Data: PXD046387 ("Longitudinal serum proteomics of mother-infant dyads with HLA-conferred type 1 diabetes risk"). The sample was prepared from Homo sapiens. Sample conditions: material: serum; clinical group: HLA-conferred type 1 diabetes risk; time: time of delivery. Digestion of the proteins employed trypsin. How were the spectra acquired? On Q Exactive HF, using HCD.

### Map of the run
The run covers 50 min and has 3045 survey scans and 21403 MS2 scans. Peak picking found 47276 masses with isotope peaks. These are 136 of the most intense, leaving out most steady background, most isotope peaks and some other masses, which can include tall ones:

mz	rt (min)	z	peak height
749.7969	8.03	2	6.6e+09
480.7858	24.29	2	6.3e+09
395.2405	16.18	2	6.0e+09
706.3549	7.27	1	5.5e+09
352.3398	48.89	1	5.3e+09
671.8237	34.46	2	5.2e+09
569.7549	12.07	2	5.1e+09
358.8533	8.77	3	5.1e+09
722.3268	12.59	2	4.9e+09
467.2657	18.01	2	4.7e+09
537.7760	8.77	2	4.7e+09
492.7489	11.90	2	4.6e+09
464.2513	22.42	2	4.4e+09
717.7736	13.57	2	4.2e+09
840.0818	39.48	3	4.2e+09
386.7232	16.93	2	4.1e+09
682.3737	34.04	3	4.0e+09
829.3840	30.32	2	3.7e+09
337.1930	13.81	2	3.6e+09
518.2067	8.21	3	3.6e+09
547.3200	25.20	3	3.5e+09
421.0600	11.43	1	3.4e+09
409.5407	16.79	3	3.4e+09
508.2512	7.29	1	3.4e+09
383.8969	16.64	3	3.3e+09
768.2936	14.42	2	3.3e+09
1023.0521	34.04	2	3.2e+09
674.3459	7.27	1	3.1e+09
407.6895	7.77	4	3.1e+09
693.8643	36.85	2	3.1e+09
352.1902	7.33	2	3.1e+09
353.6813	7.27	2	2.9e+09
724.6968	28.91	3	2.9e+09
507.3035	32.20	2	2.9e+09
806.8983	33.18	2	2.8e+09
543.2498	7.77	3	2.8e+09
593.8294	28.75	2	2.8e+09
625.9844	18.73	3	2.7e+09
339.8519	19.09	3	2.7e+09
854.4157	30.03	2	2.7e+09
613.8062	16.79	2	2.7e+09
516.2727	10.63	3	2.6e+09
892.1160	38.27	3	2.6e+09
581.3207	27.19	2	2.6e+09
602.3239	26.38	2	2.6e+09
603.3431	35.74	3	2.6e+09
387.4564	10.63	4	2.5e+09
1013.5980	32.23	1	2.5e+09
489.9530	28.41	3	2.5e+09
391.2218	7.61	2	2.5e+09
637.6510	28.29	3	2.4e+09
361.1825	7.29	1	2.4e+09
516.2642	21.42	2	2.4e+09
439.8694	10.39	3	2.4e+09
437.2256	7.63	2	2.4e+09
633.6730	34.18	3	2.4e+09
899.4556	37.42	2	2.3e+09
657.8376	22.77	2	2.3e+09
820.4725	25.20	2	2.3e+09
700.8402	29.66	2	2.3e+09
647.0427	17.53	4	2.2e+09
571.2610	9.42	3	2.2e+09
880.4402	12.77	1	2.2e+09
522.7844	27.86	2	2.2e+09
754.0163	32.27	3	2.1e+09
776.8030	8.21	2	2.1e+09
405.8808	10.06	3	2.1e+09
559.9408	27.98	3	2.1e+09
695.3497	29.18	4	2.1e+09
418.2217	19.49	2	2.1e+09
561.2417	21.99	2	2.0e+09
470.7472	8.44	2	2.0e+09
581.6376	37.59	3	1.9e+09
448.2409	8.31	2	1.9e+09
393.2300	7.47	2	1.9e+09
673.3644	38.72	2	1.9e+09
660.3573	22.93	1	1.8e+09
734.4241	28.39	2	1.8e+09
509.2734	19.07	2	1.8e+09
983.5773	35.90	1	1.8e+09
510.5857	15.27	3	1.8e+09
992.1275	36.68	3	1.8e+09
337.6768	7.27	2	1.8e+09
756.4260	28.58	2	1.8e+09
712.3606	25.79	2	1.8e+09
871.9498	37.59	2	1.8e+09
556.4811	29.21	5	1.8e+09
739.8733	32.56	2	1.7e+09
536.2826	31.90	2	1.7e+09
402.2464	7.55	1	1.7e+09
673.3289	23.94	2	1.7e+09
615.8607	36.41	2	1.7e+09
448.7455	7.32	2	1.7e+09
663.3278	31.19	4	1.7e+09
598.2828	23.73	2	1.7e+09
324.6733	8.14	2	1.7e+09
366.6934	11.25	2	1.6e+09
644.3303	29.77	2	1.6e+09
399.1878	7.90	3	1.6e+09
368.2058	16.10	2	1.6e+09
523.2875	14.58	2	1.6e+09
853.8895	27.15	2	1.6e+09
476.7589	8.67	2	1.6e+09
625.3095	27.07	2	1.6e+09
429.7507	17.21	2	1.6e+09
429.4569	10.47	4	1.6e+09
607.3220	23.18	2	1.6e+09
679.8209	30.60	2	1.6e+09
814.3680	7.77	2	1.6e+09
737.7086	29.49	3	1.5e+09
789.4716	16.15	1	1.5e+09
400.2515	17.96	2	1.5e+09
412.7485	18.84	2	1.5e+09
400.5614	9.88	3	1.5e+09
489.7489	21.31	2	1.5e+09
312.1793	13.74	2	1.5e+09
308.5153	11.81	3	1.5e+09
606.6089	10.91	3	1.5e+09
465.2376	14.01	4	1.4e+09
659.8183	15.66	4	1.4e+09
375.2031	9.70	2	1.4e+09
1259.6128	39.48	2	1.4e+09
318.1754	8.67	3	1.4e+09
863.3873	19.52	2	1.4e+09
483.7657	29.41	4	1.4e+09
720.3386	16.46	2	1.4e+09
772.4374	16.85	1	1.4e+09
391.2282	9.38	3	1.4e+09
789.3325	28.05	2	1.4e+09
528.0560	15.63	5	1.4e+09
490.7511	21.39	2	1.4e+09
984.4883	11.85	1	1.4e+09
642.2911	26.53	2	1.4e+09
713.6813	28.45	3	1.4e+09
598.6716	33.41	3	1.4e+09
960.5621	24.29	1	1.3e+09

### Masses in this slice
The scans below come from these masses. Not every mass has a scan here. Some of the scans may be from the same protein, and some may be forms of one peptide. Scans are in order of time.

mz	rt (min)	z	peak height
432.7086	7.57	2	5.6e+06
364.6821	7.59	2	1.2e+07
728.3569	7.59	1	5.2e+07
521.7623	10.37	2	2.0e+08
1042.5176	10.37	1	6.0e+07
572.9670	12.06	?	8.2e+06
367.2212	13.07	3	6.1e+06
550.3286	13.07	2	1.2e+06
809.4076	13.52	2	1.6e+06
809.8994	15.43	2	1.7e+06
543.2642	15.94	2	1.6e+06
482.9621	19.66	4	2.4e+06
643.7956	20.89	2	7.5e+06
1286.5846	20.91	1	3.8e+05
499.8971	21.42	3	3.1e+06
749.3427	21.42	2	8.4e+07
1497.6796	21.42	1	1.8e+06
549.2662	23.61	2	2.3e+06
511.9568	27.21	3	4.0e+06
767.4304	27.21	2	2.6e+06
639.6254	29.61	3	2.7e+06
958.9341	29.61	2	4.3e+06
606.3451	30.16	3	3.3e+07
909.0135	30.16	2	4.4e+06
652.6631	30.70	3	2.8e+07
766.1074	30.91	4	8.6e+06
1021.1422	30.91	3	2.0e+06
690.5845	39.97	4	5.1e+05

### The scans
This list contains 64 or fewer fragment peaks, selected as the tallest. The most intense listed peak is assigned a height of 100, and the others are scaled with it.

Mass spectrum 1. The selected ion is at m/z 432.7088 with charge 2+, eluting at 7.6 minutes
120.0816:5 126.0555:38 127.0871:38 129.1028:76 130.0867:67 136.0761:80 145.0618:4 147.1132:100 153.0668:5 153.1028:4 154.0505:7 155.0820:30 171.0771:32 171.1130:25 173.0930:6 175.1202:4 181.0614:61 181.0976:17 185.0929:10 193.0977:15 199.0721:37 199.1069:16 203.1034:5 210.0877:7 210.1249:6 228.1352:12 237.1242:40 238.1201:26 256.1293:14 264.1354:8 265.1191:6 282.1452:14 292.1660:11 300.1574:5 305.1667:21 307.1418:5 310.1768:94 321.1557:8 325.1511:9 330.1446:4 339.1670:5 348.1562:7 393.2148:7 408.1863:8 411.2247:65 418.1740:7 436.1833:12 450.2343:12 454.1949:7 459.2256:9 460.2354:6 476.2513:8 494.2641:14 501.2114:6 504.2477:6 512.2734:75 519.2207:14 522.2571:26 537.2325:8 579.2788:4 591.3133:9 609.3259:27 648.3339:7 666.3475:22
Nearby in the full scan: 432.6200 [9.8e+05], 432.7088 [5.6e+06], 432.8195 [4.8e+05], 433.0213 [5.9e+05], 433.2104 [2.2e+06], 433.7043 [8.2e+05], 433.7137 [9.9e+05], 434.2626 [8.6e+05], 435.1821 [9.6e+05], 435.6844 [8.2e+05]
Proposed sequence: (-18.01)-ESGPTTYK (leaning)
Source protein: Immunoglobulin heavy constant mu (IGHM, P01871) (or a close relative), if the peptide is right
Labelled peaks: 127.0871 (int(GP-CO)); 129.1028 (y1-H2O); 130.0867 (y1-NH3); 136.0761 (imm Y); 145.0618 (int(SG)); 147.1132 (y1); 155.0820 (int(GP)); 171.0771 (a2); 171.1130 (int(PT-CO)); 181.0614 (b2-H2O); 181.0976 (int(PT-H2O)); 185.0929 (int(TT-H2O)); 199.0721 (b2); 199.1069 (int(PT)); 203.1034 (int(TT)); 237.1242 (int(TY-CO)); 238.1201 (int(GPT-H2O)); 256.1293 (int(GPT)); 265.1191 (int(TY)); 282.1452 (int(PTT-H2O)); 292.1660 (y2-H2O); 300.1574 (int(PTT)); 305.1667 (y5 2+); 310.1768 (y2); 393.2148 (y3-H2O); 411.2247 (y3); 436.1833 (b5-H2O); 454.1949 (b5); 494.2641 (y4-H2O); 512.2734 (y4); 537.2325 (b6-H2O); 591.3133 (y5-H2O); 609.3259 (y5); 648.3339 (y6-H2O); 666.3475 (y6)

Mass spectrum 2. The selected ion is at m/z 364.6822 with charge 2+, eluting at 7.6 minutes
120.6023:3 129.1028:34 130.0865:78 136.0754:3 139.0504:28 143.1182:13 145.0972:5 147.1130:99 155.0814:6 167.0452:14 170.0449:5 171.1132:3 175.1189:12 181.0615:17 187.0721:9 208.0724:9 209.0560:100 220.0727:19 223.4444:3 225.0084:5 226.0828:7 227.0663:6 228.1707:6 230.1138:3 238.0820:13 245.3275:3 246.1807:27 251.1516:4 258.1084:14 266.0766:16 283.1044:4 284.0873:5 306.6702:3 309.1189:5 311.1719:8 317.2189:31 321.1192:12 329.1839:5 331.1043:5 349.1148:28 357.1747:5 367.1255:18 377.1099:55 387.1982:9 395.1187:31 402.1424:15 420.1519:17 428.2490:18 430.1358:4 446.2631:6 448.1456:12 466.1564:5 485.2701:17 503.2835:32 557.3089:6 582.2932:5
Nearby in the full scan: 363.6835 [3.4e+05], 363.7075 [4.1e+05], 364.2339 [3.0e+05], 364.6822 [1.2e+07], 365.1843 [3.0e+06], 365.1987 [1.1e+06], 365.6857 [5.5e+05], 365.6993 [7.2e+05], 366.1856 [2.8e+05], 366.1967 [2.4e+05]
Proposed sequence: (-17.03)-QNGEAVK (confident)
Source protein: Immunoglobulin heavy constant mu (IGHM, P01871)
Labelled peaks: 129.1028 (y1-H2O); 130.0865 (y1-NH3); 143.1182 (int(AV-CO)); 147.1130 (y1); 171.1132 (int(AV)); 187.0721 (int(GE)); 208.0724 (b2-H2O); 209.0560 (b2-NH3); 226.0828 (b2); 228.1707 (y2-H2O); 246.1807 (y2); 258.1084 (int(GEA)); 266.0766 (b3-NH3); 283.1044 (b3); 317.2189 (y3); 357.1747 (int(GEAV)); 395.1187 (b4-NH3); 428.2490 (y4-H2O); 446.2631 (y4); 466.1564 (b5-NH3); 485.2701 (y5-H2O); 503.2835 (y5)

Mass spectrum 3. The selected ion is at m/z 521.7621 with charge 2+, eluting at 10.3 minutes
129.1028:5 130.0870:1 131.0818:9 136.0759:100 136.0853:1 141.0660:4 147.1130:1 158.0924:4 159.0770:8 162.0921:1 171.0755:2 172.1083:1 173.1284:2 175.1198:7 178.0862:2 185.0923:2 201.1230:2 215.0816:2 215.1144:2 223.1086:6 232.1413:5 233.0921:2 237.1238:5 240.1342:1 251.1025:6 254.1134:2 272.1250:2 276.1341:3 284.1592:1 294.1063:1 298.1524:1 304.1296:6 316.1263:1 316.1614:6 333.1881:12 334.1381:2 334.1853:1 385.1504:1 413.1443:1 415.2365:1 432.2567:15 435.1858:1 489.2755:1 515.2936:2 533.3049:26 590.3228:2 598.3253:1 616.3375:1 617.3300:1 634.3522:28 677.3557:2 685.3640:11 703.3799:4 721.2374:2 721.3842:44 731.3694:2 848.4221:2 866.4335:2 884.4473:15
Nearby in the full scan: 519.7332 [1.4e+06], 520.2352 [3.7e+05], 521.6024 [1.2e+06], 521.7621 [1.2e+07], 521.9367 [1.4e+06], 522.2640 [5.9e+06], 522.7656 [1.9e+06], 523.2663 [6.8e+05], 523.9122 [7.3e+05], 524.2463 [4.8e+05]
Proposed sequence: GTYSTTVTGR (confident)
Source protein: Apolipoprotein(a) (LPA, P08519)
Labelled peaks: 131.0818 (a2); 136.0759 (imm Y); 141.0660 (b2-H2O); 158.0924 (y1-NH3); 159.0770 (b2); 173.1284 (int(TV-CO)); 175.1198 (y1); 201.1230 (int(TV)); 215.1144 (y2-NH3); 223.1086 (int(YS-CO)); 232.1413 (y2); 233.0921 (int(YS-H2O)); 251.1025 (int(YS)); 304.1296 (b3-H2O); 316.1614 (y3-NH3); 333.1881 (y3); 432.2567 (y4); 515.2936 (y5-H2O); 533.3049 (y5); 616.3375 (y6-H2O); 617.3300 (y6-NH3); 634.3522 (y6); 703.3799 (y7-H2O); 721.3842 (y7); 866.4335 (y8-H2O); 884.4473 (y8)

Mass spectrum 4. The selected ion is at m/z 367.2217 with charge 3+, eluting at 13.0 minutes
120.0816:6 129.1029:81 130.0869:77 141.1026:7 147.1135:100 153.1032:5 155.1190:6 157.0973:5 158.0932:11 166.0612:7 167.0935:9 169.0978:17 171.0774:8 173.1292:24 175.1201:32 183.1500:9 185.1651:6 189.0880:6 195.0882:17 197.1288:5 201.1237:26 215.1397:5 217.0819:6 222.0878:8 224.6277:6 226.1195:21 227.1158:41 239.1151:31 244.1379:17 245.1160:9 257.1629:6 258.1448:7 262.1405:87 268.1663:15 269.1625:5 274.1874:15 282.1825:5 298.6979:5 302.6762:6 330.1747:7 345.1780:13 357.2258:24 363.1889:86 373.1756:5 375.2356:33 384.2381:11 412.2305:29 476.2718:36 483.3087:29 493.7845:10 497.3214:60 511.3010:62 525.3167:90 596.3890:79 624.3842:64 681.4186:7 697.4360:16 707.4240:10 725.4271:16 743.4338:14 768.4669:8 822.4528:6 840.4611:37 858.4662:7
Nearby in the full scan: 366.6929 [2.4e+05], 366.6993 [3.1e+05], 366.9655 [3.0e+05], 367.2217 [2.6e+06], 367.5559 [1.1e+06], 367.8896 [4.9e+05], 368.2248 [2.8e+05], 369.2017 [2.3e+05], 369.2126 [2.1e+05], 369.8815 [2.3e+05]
Proposed sequence: LSRPAVITDK (confident)
Source protein: Apolipoprotein(a) (LPA, P08519)
Labelled peaks: 129.1029 (y1-H2O); 130.0869 (y1-NH3); 141.1026 (int(PA-CO)); 147.1135 (y1); 169.0978 (int(PA)); 173.1292 (a2); 189.0880 (int(TD-CO)); 197.1288 (int(IT-H2O)); 201.1237 (b2); 215.1397 (int(IT)); 217.0819 (int(TD)); 245.1160 (y2-NH3); 262.1405 (y2); 268.1663 (int(PAV)); 345.1780 (y3-H2O); 357.2258 (b3); 363.1889 (y3); 412.2305 (int(SRPA)); 476.2718 (y4); 493.7845 (y9 2+); 497.3214 (a5); 525.3167 (b5); 596.3890 (a6); 624.3842 (b6); 725.4271 (y7-H2O); 743.4338 (y7)

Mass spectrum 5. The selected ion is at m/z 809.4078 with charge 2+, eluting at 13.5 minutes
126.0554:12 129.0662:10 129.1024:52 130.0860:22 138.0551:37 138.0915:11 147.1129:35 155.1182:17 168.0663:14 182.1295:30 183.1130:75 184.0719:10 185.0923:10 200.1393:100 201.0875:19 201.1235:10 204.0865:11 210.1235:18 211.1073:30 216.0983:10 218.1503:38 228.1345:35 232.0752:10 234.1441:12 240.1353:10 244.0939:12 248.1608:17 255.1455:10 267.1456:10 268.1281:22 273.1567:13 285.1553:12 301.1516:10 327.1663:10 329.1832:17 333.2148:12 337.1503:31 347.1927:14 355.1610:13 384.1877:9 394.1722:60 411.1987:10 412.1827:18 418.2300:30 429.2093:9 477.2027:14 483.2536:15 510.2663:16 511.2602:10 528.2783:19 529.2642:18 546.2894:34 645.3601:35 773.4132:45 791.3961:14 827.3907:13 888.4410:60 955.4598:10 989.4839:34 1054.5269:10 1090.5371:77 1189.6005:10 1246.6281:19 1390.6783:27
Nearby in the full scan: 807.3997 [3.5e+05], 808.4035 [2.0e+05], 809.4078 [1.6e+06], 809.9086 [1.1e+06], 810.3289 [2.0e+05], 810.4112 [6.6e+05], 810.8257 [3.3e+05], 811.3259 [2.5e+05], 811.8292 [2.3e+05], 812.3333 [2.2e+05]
Proposed sequence: QVGSGVTTDQVQAEAK (confident)
Source protein: Immunoglobulin heavy constant mu (IGHM, P01871) (or a close relative)
Labelled peaks: 129.1024 (y1-H2O); 130.0860 (y1-NH3); 147.1129 (y1); 200.1393 (a2); 201.0875 (int(AE)); 201.1235 (y2-NH3); 210.1235 (b2-H2O); 211.1073 (b2-NH3); 216.0983 (int(DQ-CO)); 218.1503 (y2); 228.1345 (b2); 244.0939 (int(DQ)); 267.1456 (b3-H2O); 268.1281 (b3-NH3); 285.1553 (b3); 301.1516 (int(VGSG)); 329.1832 (y3-H2O); 347.1927 (y3); 355.1610 (b4-NH3); 411.1987 (b5-H2O); 412.1827 (b5-NH3); 418.2300 (y4); 429.2093 (b5); 510.2663 (b6-H2O); 528.2783 (b6); 529.2642 (y5-NH3); 546.2894 (y5); 645.3601 (y6); 773.4132 (y7); 827.3907 (b9-H2O); 888.4410 (y8); 989.4839 (y9); 1054.5269 (b11-H2O); 1090.5371 (y10); 1189.6005 (y11); 1246.6281 (y12); 1390.6783 (y14)

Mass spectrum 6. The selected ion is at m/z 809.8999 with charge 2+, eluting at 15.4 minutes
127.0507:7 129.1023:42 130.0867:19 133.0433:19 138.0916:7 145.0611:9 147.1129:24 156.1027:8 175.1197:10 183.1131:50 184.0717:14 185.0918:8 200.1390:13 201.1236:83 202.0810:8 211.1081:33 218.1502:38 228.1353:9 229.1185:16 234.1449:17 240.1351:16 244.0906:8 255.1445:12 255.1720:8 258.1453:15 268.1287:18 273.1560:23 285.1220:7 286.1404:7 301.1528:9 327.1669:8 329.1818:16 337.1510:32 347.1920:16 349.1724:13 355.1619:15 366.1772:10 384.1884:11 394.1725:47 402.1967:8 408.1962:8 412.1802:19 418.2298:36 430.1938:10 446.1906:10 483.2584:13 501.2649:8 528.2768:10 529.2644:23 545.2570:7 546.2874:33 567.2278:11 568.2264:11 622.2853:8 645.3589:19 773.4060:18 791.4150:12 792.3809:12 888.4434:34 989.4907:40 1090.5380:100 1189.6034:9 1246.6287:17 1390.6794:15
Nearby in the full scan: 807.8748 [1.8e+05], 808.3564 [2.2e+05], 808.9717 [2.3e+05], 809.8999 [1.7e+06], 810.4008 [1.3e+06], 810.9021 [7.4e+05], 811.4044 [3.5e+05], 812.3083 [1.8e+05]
Compared with scan 5, the neutral mass is about 0.98 Da heavier. The peaks in common include scan 5's y5, y6, y8, y9, y10, y11, y12 and y14. Shifted by that mass: scan 5's b2 to 229.1185, b3 to 286.1404, b5 to 430.1938, b6 to 529.2644.
Proposed sequence: Q(+0.98)VGSGVTTDQVQAEAK (confident)
Source protein: Immunoglobulin heavy constant mu (IGHM, P01871) (or a close relative)
Labelled peaks: 127.0507 (int(GS-H2O)); 129.1023 (y1-H2O); 130.0867 (y1-NH3); 145.0611 (int(GS)); 147.1129 (y1); 184.0717 (int(GSG-H2O)); 200.1390 (y2-H2O); 201.1236 (a2); 202.0810 (int(GSG)); 211.1081 (b2-H2O); 218.1502 (y2); 228.1353 (int(QV)); 229.1185 (b2); 244.0906 (int(DQ)); 258.1453 (a3); 268.1287 (b3-H2O); 286.1404 (b3); 301.1528 (int(VGSG)); 329.1818 (y3-H2O); 347.1920 (y3); 355.1619 (b4-H2O); 402.1967 (a5); 412.1802 (b5-H2O); 418.2298 (y4); 430.1938 (b5); 446.1906 (int(TTDQ)); 501.2649 (a6); 528.2768 (y5-H2O); 529.2644 (b6); 546.2874 (y5); 645.3589 (y6); 888.4434 (y8); 989.4907 (y9); 1090.5380 (y10); 1189.6034 (y11); 1246.6287 (y12); 1390.6794 (y14)

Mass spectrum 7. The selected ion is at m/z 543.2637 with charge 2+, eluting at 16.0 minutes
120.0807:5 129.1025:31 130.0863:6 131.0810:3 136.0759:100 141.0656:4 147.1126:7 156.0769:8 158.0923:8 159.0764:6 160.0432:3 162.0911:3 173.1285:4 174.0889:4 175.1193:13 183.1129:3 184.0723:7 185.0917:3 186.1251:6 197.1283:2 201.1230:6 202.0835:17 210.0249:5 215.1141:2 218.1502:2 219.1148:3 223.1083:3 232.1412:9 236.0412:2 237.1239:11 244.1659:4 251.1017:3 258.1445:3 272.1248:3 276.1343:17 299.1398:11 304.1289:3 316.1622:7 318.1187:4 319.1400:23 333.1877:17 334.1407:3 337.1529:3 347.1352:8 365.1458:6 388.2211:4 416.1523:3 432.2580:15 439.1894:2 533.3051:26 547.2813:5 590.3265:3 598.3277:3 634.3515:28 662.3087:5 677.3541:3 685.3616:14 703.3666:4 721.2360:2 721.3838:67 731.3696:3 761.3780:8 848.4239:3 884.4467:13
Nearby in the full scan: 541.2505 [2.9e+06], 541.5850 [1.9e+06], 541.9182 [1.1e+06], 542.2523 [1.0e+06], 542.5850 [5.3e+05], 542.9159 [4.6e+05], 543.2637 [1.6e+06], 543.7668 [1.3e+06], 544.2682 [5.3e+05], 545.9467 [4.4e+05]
Against scan 3, this peptide measures about 43.00 Da heavier. Shared peaks include scan 3's y1, y2, y3, y4, y5, y6, y7 and y8. Shifted by that mass: that scan's b2 to 202.0835.
Proposed sequence: (+43.01)-GTYSTTVTGR (fairly confident)
Source protein: Apolipoprotein(a) (LPA, P08519)
Labelled peaks: 131.0810 (int(TG-CO)); 136.0759 (imm Y); 141.0656 (int(TG-H2O)); 158.0923 (y1-NH3); 159.0764 (int(TG)); 173.1285 (int(TV-CO)); 174.0889 (a2); 175.1193 (y1); 183.1129 (int(TV-H2O)); 184.0723 (b2-H2O); 201.1230 (int(TV)); 202.0835 (b2); 215.1141 (y2-NH3); 223.1083 (int(YS-CO)); 232.1412 (y2); 251.1017 (int(YS)); 258.1445 (int(VTG)); 316.1622 (y3-NH3); 333.1877 (y3); 337.1529 (a3); 347.1352 (b3-H2O); 365.1458 (b3); 432.2580 (y4); 533.3051 (y5); 634.3515 (y6); 703.3666 (y7-H2O); 721.3838 (y7); 884.4467 (y8)

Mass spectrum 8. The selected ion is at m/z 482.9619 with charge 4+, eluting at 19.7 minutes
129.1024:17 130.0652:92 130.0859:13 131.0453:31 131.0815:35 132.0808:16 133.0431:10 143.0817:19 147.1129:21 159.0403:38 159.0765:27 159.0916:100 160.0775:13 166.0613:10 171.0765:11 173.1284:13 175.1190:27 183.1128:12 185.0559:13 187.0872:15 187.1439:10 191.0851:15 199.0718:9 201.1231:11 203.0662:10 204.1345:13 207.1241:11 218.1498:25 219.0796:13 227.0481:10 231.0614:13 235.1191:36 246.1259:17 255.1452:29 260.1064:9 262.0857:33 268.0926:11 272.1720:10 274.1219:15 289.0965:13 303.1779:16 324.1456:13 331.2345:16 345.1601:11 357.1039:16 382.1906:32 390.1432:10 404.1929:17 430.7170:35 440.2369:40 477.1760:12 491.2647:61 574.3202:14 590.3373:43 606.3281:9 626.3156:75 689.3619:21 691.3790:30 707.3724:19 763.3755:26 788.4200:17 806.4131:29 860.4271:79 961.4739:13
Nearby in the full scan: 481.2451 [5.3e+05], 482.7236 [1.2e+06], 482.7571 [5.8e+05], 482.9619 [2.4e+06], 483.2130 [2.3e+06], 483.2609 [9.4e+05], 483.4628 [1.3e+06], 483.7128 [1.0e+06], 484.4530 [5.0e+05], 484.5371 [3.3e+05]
Proposed sequence: TC(+57.02)QSWSSMTPHWHQR (confident)
Source protein: Apolipoprotein(a) (LPA, P08519)
Labelled peaks: 133.0431 (imm C(cam)); 159.0916 (imm W); 175.1190 (y1); 262.0857 (b2); 303.1779 (y2); 382.1906 (y5 2+); 390.1432 (b3); 430.7170 (y6 2+); 440.2369 (y3); 477.1760 (b4); 626.3156 (y4); 763.3755 (y5); 860.4271 (y6); 961.4739 (y7)

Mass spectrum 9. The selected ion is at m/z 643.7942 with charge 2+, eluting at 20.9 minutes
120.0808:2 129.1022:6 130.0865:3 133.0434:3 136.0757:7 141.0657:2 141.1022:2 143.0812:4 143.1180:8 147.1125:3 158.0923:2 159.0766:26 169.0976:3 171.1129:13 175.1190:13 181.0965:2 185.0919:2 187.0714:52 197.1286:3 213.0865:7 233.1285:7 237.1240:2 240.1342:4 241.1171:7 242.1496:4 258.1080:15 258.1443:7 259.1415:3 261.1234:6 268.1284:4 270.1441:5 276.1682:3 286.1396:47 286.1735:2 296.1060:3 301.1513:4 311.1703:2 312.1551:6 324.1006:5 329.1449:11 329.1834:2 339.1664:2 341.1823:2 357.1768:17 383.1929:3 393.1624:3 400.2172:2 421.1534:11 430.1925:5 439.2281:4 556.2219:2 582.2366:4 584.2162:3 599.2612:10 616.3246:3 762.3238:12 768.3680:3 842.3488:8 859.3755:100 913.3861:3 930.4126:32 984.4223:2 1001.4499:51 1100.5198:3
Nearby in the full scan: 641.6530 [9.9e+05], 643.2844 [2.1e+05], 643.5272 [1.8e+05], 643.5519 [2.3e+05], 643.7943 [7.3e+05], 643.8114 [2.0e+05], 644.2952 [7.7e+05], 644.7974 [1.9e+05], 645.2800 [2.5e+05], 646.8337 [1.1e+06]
Proposed sequence: DAVAAPYC(+57.02)YTR (confident)
Source protein: Apolipoprotein(a) (LPA, P08519)
Labelled peaks: 133.0434 (imm C(cam)); 136.0757 (imm Y); 141.1022 (int(AP-CO)); 143.0812 (int(AA)); 143.1180 (int(AV-CO)); 158.0923 (y1-NH3); 159.0766 (a2); 169.0976 (int(AP)); 171.1129 (int(AV)); 175.1190 (y1); 187.0714 (b2); 233.1285 (int(PY-CO)); 240.1342 (int(AAP)); 242.1496 (int(AVA)); 258.1443 (a3); 259.1415 (y2-NH3); 261.1234 (int(PY)); 268.1284 (b3-H2O); 276.1682 (y2); 286.1396 (b3); 296.1060 (int(YC(+57.02)-CO)); 324.1006 (int(YC(+57.02))); 329.1834 (a4); 339.1664 (b4-H2O); 357.1768 (b4); 421.1534 (int(PYC(+57.02))); 430.1925 (y6 2+); 439.2281 (y3); 582.2366 (y4-NH3); 584.2162 (int(PYC(+57.02)Y)); 599.2612 (y4); 762.3238 (y5); 842.3488 (y6-NH3); 859.3755 (y6); 913.3861 (y7-NH3); 930.4126 (y7); 984.4223 (y8-NH3); 1001.4499 (y8); 1100.5198 (y9)

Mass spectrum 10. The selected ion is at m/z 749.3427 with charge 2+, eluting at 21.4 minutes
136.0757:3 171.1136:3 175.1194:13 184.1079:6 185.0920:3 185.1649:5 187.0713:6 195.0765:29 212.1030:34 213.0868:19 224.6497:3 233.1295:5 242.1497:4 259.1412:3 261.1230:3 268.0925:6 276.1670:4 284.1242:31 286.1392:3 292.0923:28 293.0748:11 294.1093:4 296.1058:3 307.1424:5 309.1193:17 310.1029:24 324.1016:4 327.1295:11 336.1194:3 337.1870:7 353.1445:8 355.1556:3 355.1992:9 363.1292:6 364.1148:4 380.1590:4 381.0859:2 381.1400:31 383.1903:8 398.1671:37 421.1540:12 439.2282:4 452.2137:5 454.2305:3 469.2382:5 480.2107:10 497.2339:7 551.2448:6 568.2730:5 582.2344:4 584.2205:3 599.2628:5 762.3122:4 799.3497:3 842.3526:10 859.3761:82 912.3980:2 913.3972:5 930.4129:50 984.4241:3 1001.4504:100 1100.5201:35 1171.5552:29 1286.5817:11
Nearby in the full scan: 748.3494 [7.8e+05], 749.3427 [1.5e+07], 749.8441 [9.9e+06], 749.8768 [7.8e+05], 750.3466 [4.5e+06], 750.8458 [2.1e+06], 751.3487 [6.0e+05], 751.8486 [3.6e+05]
Against scan 9, this peptide measures about 211.10 Da heavier. Shared peaks include that scan's y1, y2, y3, y4, y6, y7, y8 and y9. Shifted by that mass: scan 9's b2 to 398.1671 (b4 here), b3 to 497.2339 (b5 here), b4 to 568.2730 (b6 here).
Proposed sequence: NPDAVAAPYC(+57.02)YTR (confident)
Source protein: Apolipoprotein(a) (LPA, P08519)
Labelled peaks: 136.0757 (imm Y); 171.1136 (int(AV)); 175.1194 (y1); 184.1079 (a2); 185.0920 (int(PD-CO)); 187.0713 (int(DA)); 195.0765 (b2-NH3); 212.1030 (b2); 213.0868 (int(PD)); 233.1295 (int(PY-CO)); 242.1497 (int(AVA)); 259.1412 (y2-NH3); 261.1230 (int(PY)); 276.1670 (y2); 284.1242 (int(PDA)); 286.1392 (int(DAV)); 296.1058 (int(YC(+57.02)-CO)); 309.1193 (b3-H2O); 310.1029 (b3-NH3); 324.1016 (int(YC(+57.02))); 327.1295 (b3); 380.1590 (b4-H2O); 381.1400 (b4-NH3); 383.1903 (int(PDAV)); 398.1671 (b4); 421.1540 (int(PYC(+57.02))); 439.2282 (y3); 454.2305 (int(PDAVA)); 469.2382 (a5); 480.2107 (b5-NH3); 497.2339 (b5); 551.2448 (b6-NH3); 568.2730 (b6); 582.2344 (y4-NH3); 584.2205 (int(PYC(+57.02)Y)); 599.2628 (y4); 842.3526 (y6-NH3); 859.3761 (y6); 912.3980 (y7-H2O); 930.4129 (y7); 984.4241 (y8-NH3); 1001.4504 (y8); 1100.5201 (y9); 1171.5552 (y10); 1286.5817 (y11)

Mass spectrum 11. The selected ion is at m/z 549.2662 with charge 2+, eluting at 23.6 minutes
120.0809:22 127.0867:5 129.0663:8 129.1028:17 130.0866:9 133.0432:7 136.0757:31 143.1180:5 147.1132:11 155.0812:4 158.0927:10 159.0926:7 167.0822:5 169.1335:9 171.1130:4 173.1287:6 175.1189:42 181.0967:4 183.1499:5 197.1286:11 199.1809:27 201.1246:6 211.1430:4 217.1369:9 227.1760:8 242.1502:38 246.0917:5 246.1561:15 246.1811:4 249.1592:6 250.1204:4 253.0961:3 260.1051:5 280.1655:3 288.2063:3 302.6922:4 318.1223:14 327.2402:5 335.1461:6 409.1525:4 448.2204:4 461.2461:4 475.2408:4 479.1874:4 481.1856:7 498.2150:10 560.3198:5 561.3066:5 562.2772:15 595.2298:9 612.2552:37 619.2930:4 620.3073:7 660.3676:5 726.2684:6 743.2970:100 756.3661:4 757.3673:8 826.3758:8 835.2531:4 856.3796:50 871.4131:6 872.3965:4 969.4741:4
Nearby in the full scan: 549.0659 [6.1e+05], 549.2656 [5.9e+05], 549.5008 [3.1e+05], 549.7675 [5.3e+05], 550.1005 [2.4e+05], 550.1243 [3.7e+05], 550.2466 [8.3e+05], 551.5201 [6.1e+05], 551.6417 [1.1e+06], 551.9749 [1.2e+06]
Proposed sequence: AGLIMNYC(+57.02)R (confident)
Source protein: Apolipoprotein(a) (LPA, P08519)
Labelled peaks: 129.0663 (b2); 133.0432 (imm C(cam)); 136.0757 (imm Y); 143.1180 (int(GL-CO)); 158.0927 (y1-NH3); 171.1130 (int(GL)); 175.1189 (y1); 199.1809 (int(LI-CO)); 227.1760 (int(LI)); 242.1502 (b3); 246.0917 (int(MN)); 318.1223 (y2-NH3); 335.1461 (y2); 409.1525 (int(MNY)); 481.1856 (y3-NH3); 498.2150 (y3); 595.2298 (y4-NH3); 612.2552 (y4); 726.2684 (y5-NH3); 743.2970 (y5); 856.3796 (y6); 969.4741 (y7)

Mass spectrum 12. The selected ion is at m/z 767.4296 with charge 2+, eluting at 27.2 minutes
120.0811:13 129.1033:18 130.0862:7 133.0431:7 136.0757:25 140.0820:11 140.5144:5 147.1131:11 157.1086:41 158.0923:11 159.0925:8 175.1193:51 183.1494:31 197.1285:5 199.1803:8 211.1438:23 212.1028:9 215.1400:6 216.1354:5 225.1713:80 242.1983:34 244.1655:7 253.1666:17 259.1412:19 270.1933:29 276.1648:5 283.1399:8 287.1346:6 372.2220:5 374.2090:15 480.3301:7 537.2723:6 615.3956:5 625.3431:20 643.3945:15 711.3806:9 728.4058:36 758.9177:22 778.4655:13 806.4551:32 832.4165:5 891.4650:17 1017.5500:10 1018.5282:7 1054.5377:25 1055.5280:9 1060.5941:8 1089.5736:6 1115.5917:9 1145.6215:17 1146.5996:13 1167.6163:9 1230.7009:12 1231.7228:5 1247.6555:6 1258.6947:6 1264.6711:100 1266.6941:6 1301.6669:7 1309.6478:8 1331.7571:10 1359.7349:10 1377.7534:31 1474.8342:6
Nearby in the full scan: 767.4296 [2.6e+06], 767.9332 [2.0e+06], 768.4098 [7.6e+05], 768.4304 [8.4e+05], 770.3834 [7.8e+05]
Proposed sequence: RIPLYYPNAGLTR (confident)
Source protein: Apolipoprotein(a) (LPA, P08519)
Labelled peaks: 136.0757 (imm Y); 157.1086 (y1-H2O); 158.0923 (y1-NH3); 175.1193 (y1); 183.1494 (int(IP-CO)); 197.1285 (int(LT-H2O)); 211.1438 (int(IP)); 212.1028 (int(PN)); 215.1400 (int(LT)); 242.1983 (a2); 253.1666 (b2-NH3); 259.1412 (y2-NH3); 270.1933 (b2); 276.1648 (y2); 283.1399 (int(PNA)); 372.2220 (y3-NH3); 374.2090 (int(PLY)); 480.3301 (b4); 537.2723 (int(PLYY)); 615.3956 (a5); 643.3945 (b5); 711.3806 (y7-NH3); 728.4058 (y7); 758.9177 (precursor-NH3 2+); 778.4655 (a6); 806.4551 (b6); 891.4650 (y8); 1017.5500 (b8); 1054.5377 (y9); 1145.6215 (b10); 1167.6163 (y10); 1230.7009 (a11); 1247.6555 (y11-NH3); 1258.6947 (b11); 1264.6711 (y11); 1331.7571 (a12); 1359.7349 (b12); 1377.7534 (y12)

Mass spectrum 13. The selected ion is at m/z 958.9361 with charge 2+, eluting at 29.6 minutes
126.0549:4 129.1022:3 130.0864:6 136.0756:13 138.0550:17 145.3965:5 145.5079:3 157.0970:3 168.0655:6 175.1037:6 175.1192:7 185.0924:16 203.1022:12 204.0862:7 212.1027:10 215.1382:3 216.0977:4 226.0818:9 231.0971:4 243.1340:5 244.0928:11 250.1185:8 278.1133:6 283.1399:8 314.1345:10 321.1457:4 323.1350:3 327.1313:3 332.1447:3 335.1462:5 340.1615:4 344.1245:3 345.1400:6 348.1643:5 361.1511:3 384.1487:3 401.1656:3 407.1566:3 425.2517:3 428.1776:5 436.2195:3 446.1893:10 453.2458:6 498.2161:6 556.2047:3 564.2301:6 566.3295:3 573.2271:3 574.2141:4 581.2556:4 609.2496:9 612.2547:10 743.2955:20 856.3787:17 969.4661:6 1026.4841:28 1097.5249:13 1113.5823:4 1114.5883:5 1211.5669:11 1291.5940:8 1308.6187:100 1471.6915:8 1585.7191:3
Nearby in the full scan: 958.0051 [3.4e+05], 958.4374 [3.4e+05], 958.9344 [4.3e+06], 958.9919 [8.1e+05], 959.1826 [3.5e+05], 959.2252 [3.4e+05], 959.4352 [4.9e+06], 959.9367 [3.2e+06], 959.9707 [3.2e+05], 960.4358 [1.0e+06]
Compared with scan 11, the neutral mass is about 819.34 Da heavier. Recurring here: that scan's y1, y2, y3, y4, y5, y6 and y7.
Proposed sequence: TTENYPNAGLIMNYC(+57.02)R (confident)
Source protein: Apolipoprotein(a) (LPA, P08519)
Labelled peaks: 136.0756 (imm Y); 175.1192 (y1); 185.0924 (b2-H2O); 203.1022 (b2); 212.1027 (int(PN)); 216.0977 (int(EN-CO)); 226.0818 (int(EN-H2O)); 231.0971 (int(TE)); 244.0928 (int(EN)); 250.1185 (int(NY-CO)); 278.1133 (int(NY)); 283.1399 (int(PNA)); 314.1345 (b3-H2O); 327.1313 (int(TEN-H2O)); 332.1447 (b3); 335.1462 (y2); 340.1615 (int(PNAG)); 345.1400 (int(TEN)); 407.1566 (int(ENY)); 428.1776 (b4-H2O); 446.1893 (b4); 453.2458 (int(PNAGL)); 498.2161 (y3); 566.3295 (int(PNAGLI)); 581.2556 (a5); 609.2496 (b5); 612.2547 (y4); 743.2955 (y5); 856.3787 (y6); 969.4661 (y7); 1026.4841 (y8); 1097.5249 (y9); 1211.5669 (y10); 1291.5940 (y11-NH3); 1308.6187 (y11); 1471.6915 (y12); 1585.7191 (y13)

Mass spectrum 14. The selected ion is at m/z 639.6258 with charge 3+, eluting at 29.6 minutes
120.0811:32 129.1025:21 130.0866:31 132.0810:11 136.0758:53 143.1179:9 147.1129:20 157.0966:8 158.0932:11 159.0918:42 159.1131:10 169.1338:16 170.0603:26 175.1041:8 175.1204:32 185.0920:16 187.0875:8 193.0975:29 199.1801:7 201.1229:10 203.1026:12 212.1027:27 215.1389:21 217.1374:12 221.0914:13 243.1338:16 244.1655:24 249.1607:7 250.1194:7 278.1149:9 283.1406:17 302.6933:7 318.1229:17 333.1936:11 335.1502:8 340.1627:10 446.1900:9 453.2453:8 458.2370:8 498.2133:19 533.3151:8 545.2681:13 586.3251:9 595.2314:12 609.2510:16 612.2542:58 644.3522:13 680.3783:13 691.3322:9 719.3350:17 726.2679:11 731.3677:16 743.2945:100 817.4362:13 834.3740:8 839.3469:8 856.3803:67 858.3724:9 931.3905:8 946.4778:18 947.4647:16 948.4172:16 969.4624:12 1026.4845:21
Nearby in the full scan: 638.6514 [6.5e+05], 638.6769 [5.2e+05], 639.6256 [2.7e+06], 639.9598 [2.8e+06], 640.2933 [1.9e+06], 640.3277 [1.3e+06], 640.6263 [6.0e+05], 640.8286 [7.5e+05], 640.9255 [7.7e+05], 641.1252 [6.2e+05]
The same neutral mass as scan 13, at another charge and at about the same time. Shared peaks include scan 13's y1, y2, y3, y4, y5, y6, y7 and y8.
Proposed sequence: TTENYPNAGLIMNYC(+57.02)R (confident)
Source protein: Apolipoprotein(a) (LPA, P08519)
Labelled peaks: 136.0758 (imm Y); 158.0932 (y1-NH3); 175.1204 (y1); 185.0920 (b2-H2O); 203.1026 (b2); 212.1027 (int(PN)); 250.1194 (int(NY-CO)); 278.1149 (int(NY)); 283.1406 (int(PNA)); 318.1229 (y2-NH3); 335.1502 (y2); 340.1627 (int(PNAG)); 446.1900 (b4); 453.2453 (int(PNAGL)); 498.2133 (y3); 595.2314 (y4-NH3); 609.2510 (b5); 612.2542 (y4); 726.2679 (y5-NH3); 743.2945 (y5); 839.3469 (y6-NH3); 856.3803 (y6); 931.3905 (b9-NH3); 948.4172 (b9); 969.4624 (y7); 1026.4845 (y8)

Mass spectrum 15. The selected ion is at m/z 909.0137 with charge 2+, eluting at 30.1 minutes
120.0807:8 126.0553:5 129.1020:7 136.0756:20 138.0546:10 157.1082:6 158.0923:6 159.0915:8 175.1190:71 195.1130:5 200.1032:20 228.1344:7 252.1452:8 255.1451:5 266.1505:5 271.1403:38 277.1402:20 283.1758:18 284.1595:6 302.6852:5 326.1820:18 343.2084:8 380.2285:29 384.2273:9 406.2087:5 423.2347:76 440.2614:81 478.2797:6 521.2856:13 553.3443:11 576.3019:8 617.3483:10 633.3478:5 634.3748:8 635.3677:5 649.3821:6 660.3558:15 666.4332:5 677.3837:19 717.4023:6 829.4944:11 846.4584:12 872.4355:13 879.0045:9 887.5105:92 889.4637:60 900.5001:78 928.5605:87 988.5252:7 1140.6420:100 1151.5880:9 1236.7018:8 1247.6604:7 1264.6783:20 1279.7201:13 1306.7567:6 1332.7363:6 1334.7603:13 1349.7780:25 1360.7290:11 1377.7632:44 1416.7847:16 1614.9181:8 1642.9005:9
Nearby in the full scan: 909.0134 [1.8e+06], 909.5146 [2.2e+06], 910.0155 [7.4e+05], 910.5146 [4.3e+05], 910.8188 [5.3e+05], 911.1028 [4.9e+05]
Proposed sequence: (+43.01)-GVALHRPDVYLLPPAR (fairly confident)
Source protein: Immunoglobulin heavy constant mu (IGHM, P01871) (or a close relative)
Labelled peaks: 136.0756 (imm Y); 157.1082 (y1-H2O); 158.0923 (y1-NH3); 175.1190 (y1); 195.1130 (int(PP)); 200.1032 (b2); 266.1505 (int(PPA)); 271.1403 (b3); 326.1820 (y3-NH3); 343.2084 (y3); 384.2273 (b4); 423.2347 (y4-NH3); 440.2614 (y4); 521.2856 (b5); 553.3443 (y5); 576.3019 (b10 2+); 660.3558 (b6-NH3); 666.4332 (y6); 677.3837 (b6); 717.4023 (y12 2+); 829.4944 (y7); 872.4355 (b8-NH3); 889.4637 (b8); 900.5001 (precursor-NH3 2+); 928.5605 (y8); 988.5252 (b9); 1140.6420 (y10); 1151.5880 (b10); 1247.6604 (b11-NH3); 1264.6783 (b11); 1279.7201 (y11-NH3); 1360.7290 (b12-NH3); 1377.7632 (b12); 1416.7847 (y12-NH3); 1614.9181 (a15); 1642.9005 (b15)

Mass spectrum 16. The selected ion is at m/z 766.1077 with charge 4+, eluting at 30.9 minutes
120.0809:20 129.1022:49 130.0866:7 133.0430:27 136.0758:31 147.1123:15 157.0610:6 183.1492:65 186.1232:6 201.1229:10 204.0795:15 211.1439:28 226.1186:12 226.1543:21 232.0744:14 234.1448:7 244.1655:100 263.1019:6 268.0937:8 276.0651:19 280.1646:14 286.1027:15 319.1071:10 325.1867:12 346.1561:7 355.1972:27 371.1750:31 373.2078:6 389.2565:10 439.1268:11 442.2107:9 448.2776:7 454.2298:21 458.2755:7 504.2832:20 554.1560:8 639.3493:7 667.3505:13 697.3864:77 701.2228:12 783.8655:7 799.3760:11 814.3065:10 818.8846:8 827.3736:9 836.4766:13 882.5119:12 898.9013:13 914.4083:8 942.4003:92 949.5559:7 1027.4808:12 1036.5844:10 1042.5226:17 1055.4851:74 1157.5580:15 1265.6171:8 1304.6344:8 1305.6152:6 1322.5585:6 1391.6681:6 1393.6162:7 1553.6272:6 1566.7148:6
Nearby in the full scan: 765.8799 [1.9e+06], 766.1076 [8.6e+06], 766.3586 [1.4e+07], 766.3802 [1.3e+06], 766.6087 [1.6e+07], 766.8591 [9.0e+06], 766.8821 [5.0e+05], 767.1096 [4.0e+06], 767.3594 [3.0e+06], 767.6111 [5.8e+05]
Proposed sequence: KLFDYC(+57.02)DIPLC(+57.02)ASSSFDC(+57.02)GKPQVEPK (confident)
Source protein: Apolipoprotein(a) (LPA, P08519)
Labelled peaks: 120.0809 (imm F); 129.1022 (y1-H2O); 130.0866 (y1-NH3); 133.0430 (imm C(cam)); 136.0758 (imm Y); 147.1123 (y1); 183.1492 (int(IP-CO)); 186.1232 (b3-H2O 2+); 204.0795 (int(C(+57.02)A-CO)); 211.1439 (int(IP)); 226.1186 (int(PQ)); 226.1543 (y2-H2O); 232.0744 (int(C(+57.02)A)); 244.1655 (y2); 263.1019 (int(FD)); 276.0651 (int(C(+57.02)D)); 319.1071 (int(C(+57.02)AS)); 325.1867 (int(PQV)); 346.1561 (int(C(+57.02)GK)); 355.1972 (y3-H2O); 371.1750 (int(PLC(+57.02))); 373.2078 (y3); 389.2565 (b3); 439.1268 (int(DYC(+57.02))); 442.2107 (int(PLC(+57.02)A)); 454.2298 (int(PQVE)); 504.2832 (b4); 554.1560 (int(DYC(+57.02)D)); 639.3493 (a5); 667.3505 (b5); 697.3864 (y6); 799.3760 (a6); 818.8846 (y15 2+); 827.3736 (b6); 882.5119 (y8); 898.9013 (y16 2+); 914.4083 (a7); 942.4003 (b7); 1042.5226 (y9); 1055.4851 (b8); 1157.5580 (y10); 1265.6171 (b10); 1304.6344 (y11); 1391.6681 (y12); 1566.7148 (b13-NH3)

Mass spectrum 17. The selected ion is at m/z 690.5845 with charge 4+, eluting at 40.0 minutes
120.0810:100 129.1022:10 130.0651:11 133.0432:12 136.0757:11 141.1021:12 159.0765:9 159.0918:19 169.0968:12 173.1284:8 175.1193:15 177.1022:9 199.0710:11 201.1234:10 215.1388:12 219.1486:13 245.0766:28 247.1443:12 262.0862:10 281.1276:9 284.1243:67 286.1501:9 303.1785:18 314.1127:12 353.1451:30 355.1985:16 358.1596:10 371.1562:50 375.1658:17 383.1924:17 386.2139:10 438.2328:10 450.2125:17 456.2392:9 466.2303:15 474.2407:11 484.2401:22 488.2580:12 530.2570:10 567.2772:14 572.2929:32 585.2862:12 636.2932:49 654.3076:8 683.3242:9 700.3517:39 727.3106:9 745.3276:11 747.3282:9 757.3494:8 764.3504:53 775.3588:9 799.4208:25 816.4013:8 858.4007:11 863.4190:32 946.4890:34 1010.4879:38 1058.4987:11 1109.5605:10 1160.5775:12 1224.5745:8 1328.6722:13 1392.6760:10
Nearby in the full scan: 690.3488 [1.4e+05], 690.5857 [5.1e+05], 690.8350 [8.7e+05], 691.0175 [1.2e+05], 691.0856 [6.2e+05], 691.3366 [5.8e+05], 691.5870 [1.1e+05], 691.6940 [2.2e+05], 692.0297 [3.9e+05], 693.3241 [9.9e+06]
Proposed sequence: ESATITC(+57.02)LVTGFSPADVFVQWM(+15.99)QR (fairly confident)
Source protein: Immunoglobulin heavy constant mu (IGHM, P01871) (or a close relative)
Labelled peaks: 120.0810 (imm F); 133.0432 (imm C(cam)); 141.1021 (int(PA-CO)); 159.0765 (int(SA)); 159.0918 (imm W); 169.0968 (int(PA)); 173.1284 (int(VT-CO)); 175.1193 (y1); 199.0710 (b2-H2O); 201.1234 (int(VT)); 215.1388 (int(TI)); 219.1486 (int(VF-CO)); 247.1443 (int(VF)); 262.0862 (int(TC(+57.02))); 284.1243 (int(PAD)); 286.1501 (y2-NH3); 303.1785 (y2); 371.1562 (b4-H2O); 383.1924 (int(PADV)); 386.2139 (y3-CH4SO); 450.2125 (y3); 474.2407 (int(TC(+57.02)LV)); 484.2401 (b5-H2O); 488.2580 (int(ITC(+57.02)L)); 572.2929 (y4-CH4SO); 585.2862 (b6-H2O); 636.2932 (y4); 700.3517 (y5-CH4SO); 747.3282 (y5-NH3); 764.3504 (y5); 799.4208 (y6-CH4SO); 858.4007 (b8-H2O); 863.4190 (y6); 946.4890 (y7-CH4SO); 1010.4879 (y7); 1109.5605 (y8); 1224.5745 (y9); 1328.6722 (y11-CH4SO); 1392.6760 (y11)

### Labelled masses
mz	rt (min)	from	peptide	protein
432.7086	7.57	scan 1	(-18.01)-ESGPTTYK (uncertain)	IGHM (or a close relative), if the peptide is right
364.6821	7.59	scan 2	(-17.03)-QNGEAVK	IGHM
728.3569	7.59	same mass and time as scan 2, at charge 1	(-17.03)-QNGEAVK	IGHM
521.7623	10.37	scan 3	GTYSTTVTGR	LPA
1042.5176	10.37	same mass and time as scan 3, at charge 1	GTYSTTVTGR	LPA
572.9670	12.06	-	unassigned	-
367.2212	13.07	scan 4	LSRPAVITDK	LPA
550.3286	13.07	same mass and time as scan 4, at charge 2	LSRPAVITDK	LPA
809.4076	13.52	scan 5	QVGSGVTTDQVQAEAK	IGHM (or a close relative)
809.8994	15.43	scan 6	Q(+0.98)VGSGVTTDQVQAEAK	IGHM (or a close relative)
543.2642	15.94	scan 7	(+43.01)-GTYSTTVTGR	LPA
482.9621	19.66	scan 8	TC(+57.02)QSWSSMTPHWHQR	LPA
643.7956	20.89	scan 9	DAVAAPYC(+57.02)YTR	LPA
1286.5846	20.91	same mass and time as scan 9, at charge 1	DAVAAPYC(+57.02)YTR	LPA
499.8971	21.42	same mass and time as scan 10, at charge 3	NPDAVAAPYC(+57.02)YTR	LPA
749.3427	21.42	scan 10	NPDAVAAPYC(+57.02)YTR	LPA
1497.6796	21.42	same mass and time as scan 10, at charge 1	NPDAVAAPYC(+57.02)YTR	LPA
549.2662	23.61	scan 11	AGLIMNYC(+57.02)R	LPA
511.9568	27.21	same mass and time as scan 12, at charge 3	RIPLYYPNAGLTR	LPA
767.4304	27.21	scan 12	RIPLYYPNAGLTR	LPA
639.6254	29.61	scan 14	TTENYPNAGLIMNYC(+57.02)R	LPA
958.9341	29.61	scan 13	TTENYPNAGLIMNYC(+57.02)R	LPA
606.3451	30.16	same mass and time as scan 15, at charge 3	(+43.01)-GVALHRPDVYLLPPAR	IGHM (or a close relative)
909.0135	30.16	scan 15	(+43.01)-GVALHRPDVYLLPPAR	IGHM (or a close relative)
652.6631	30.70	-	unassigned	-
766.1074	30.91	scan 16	KLFDYC(+57.02)DIPLC(+57.02)ASSSFDC(+57.02)GKPQVEPK	LPA
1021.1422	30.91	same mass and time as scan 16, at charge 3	KLFDYC(+57.02)DIPLC(+57.02)ASSSFDC(+57.02)GKPQVEPK	LPA
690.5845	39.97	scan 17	ESATITC(+57.02)LVTGFSPADVFVQWM(+15.99)QR	IGHM (or a close relative)

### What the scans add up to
- Scans 2, 5, 6, 15 and 17: 4 peptides of Immunoglobulin heavy constant mu (IGHM, P01871). These scans cover residues 154-169, 262-268, 323-338 and 345-368 of its 474 residues. 3 of the peptides could also come from a close relative. Scan 1 may belong here too.
- Scans 3, 4, 7, 8, 9, 10, 11, 12, 13, 14 and 16: 9 peptides of Apolipoprotein(a) (LPA, P08519). These scans cover residues 38-47, 63-91, 1188-1202, 1422-1434, 1789-1814 and 1910-1919 of its 2040 residues.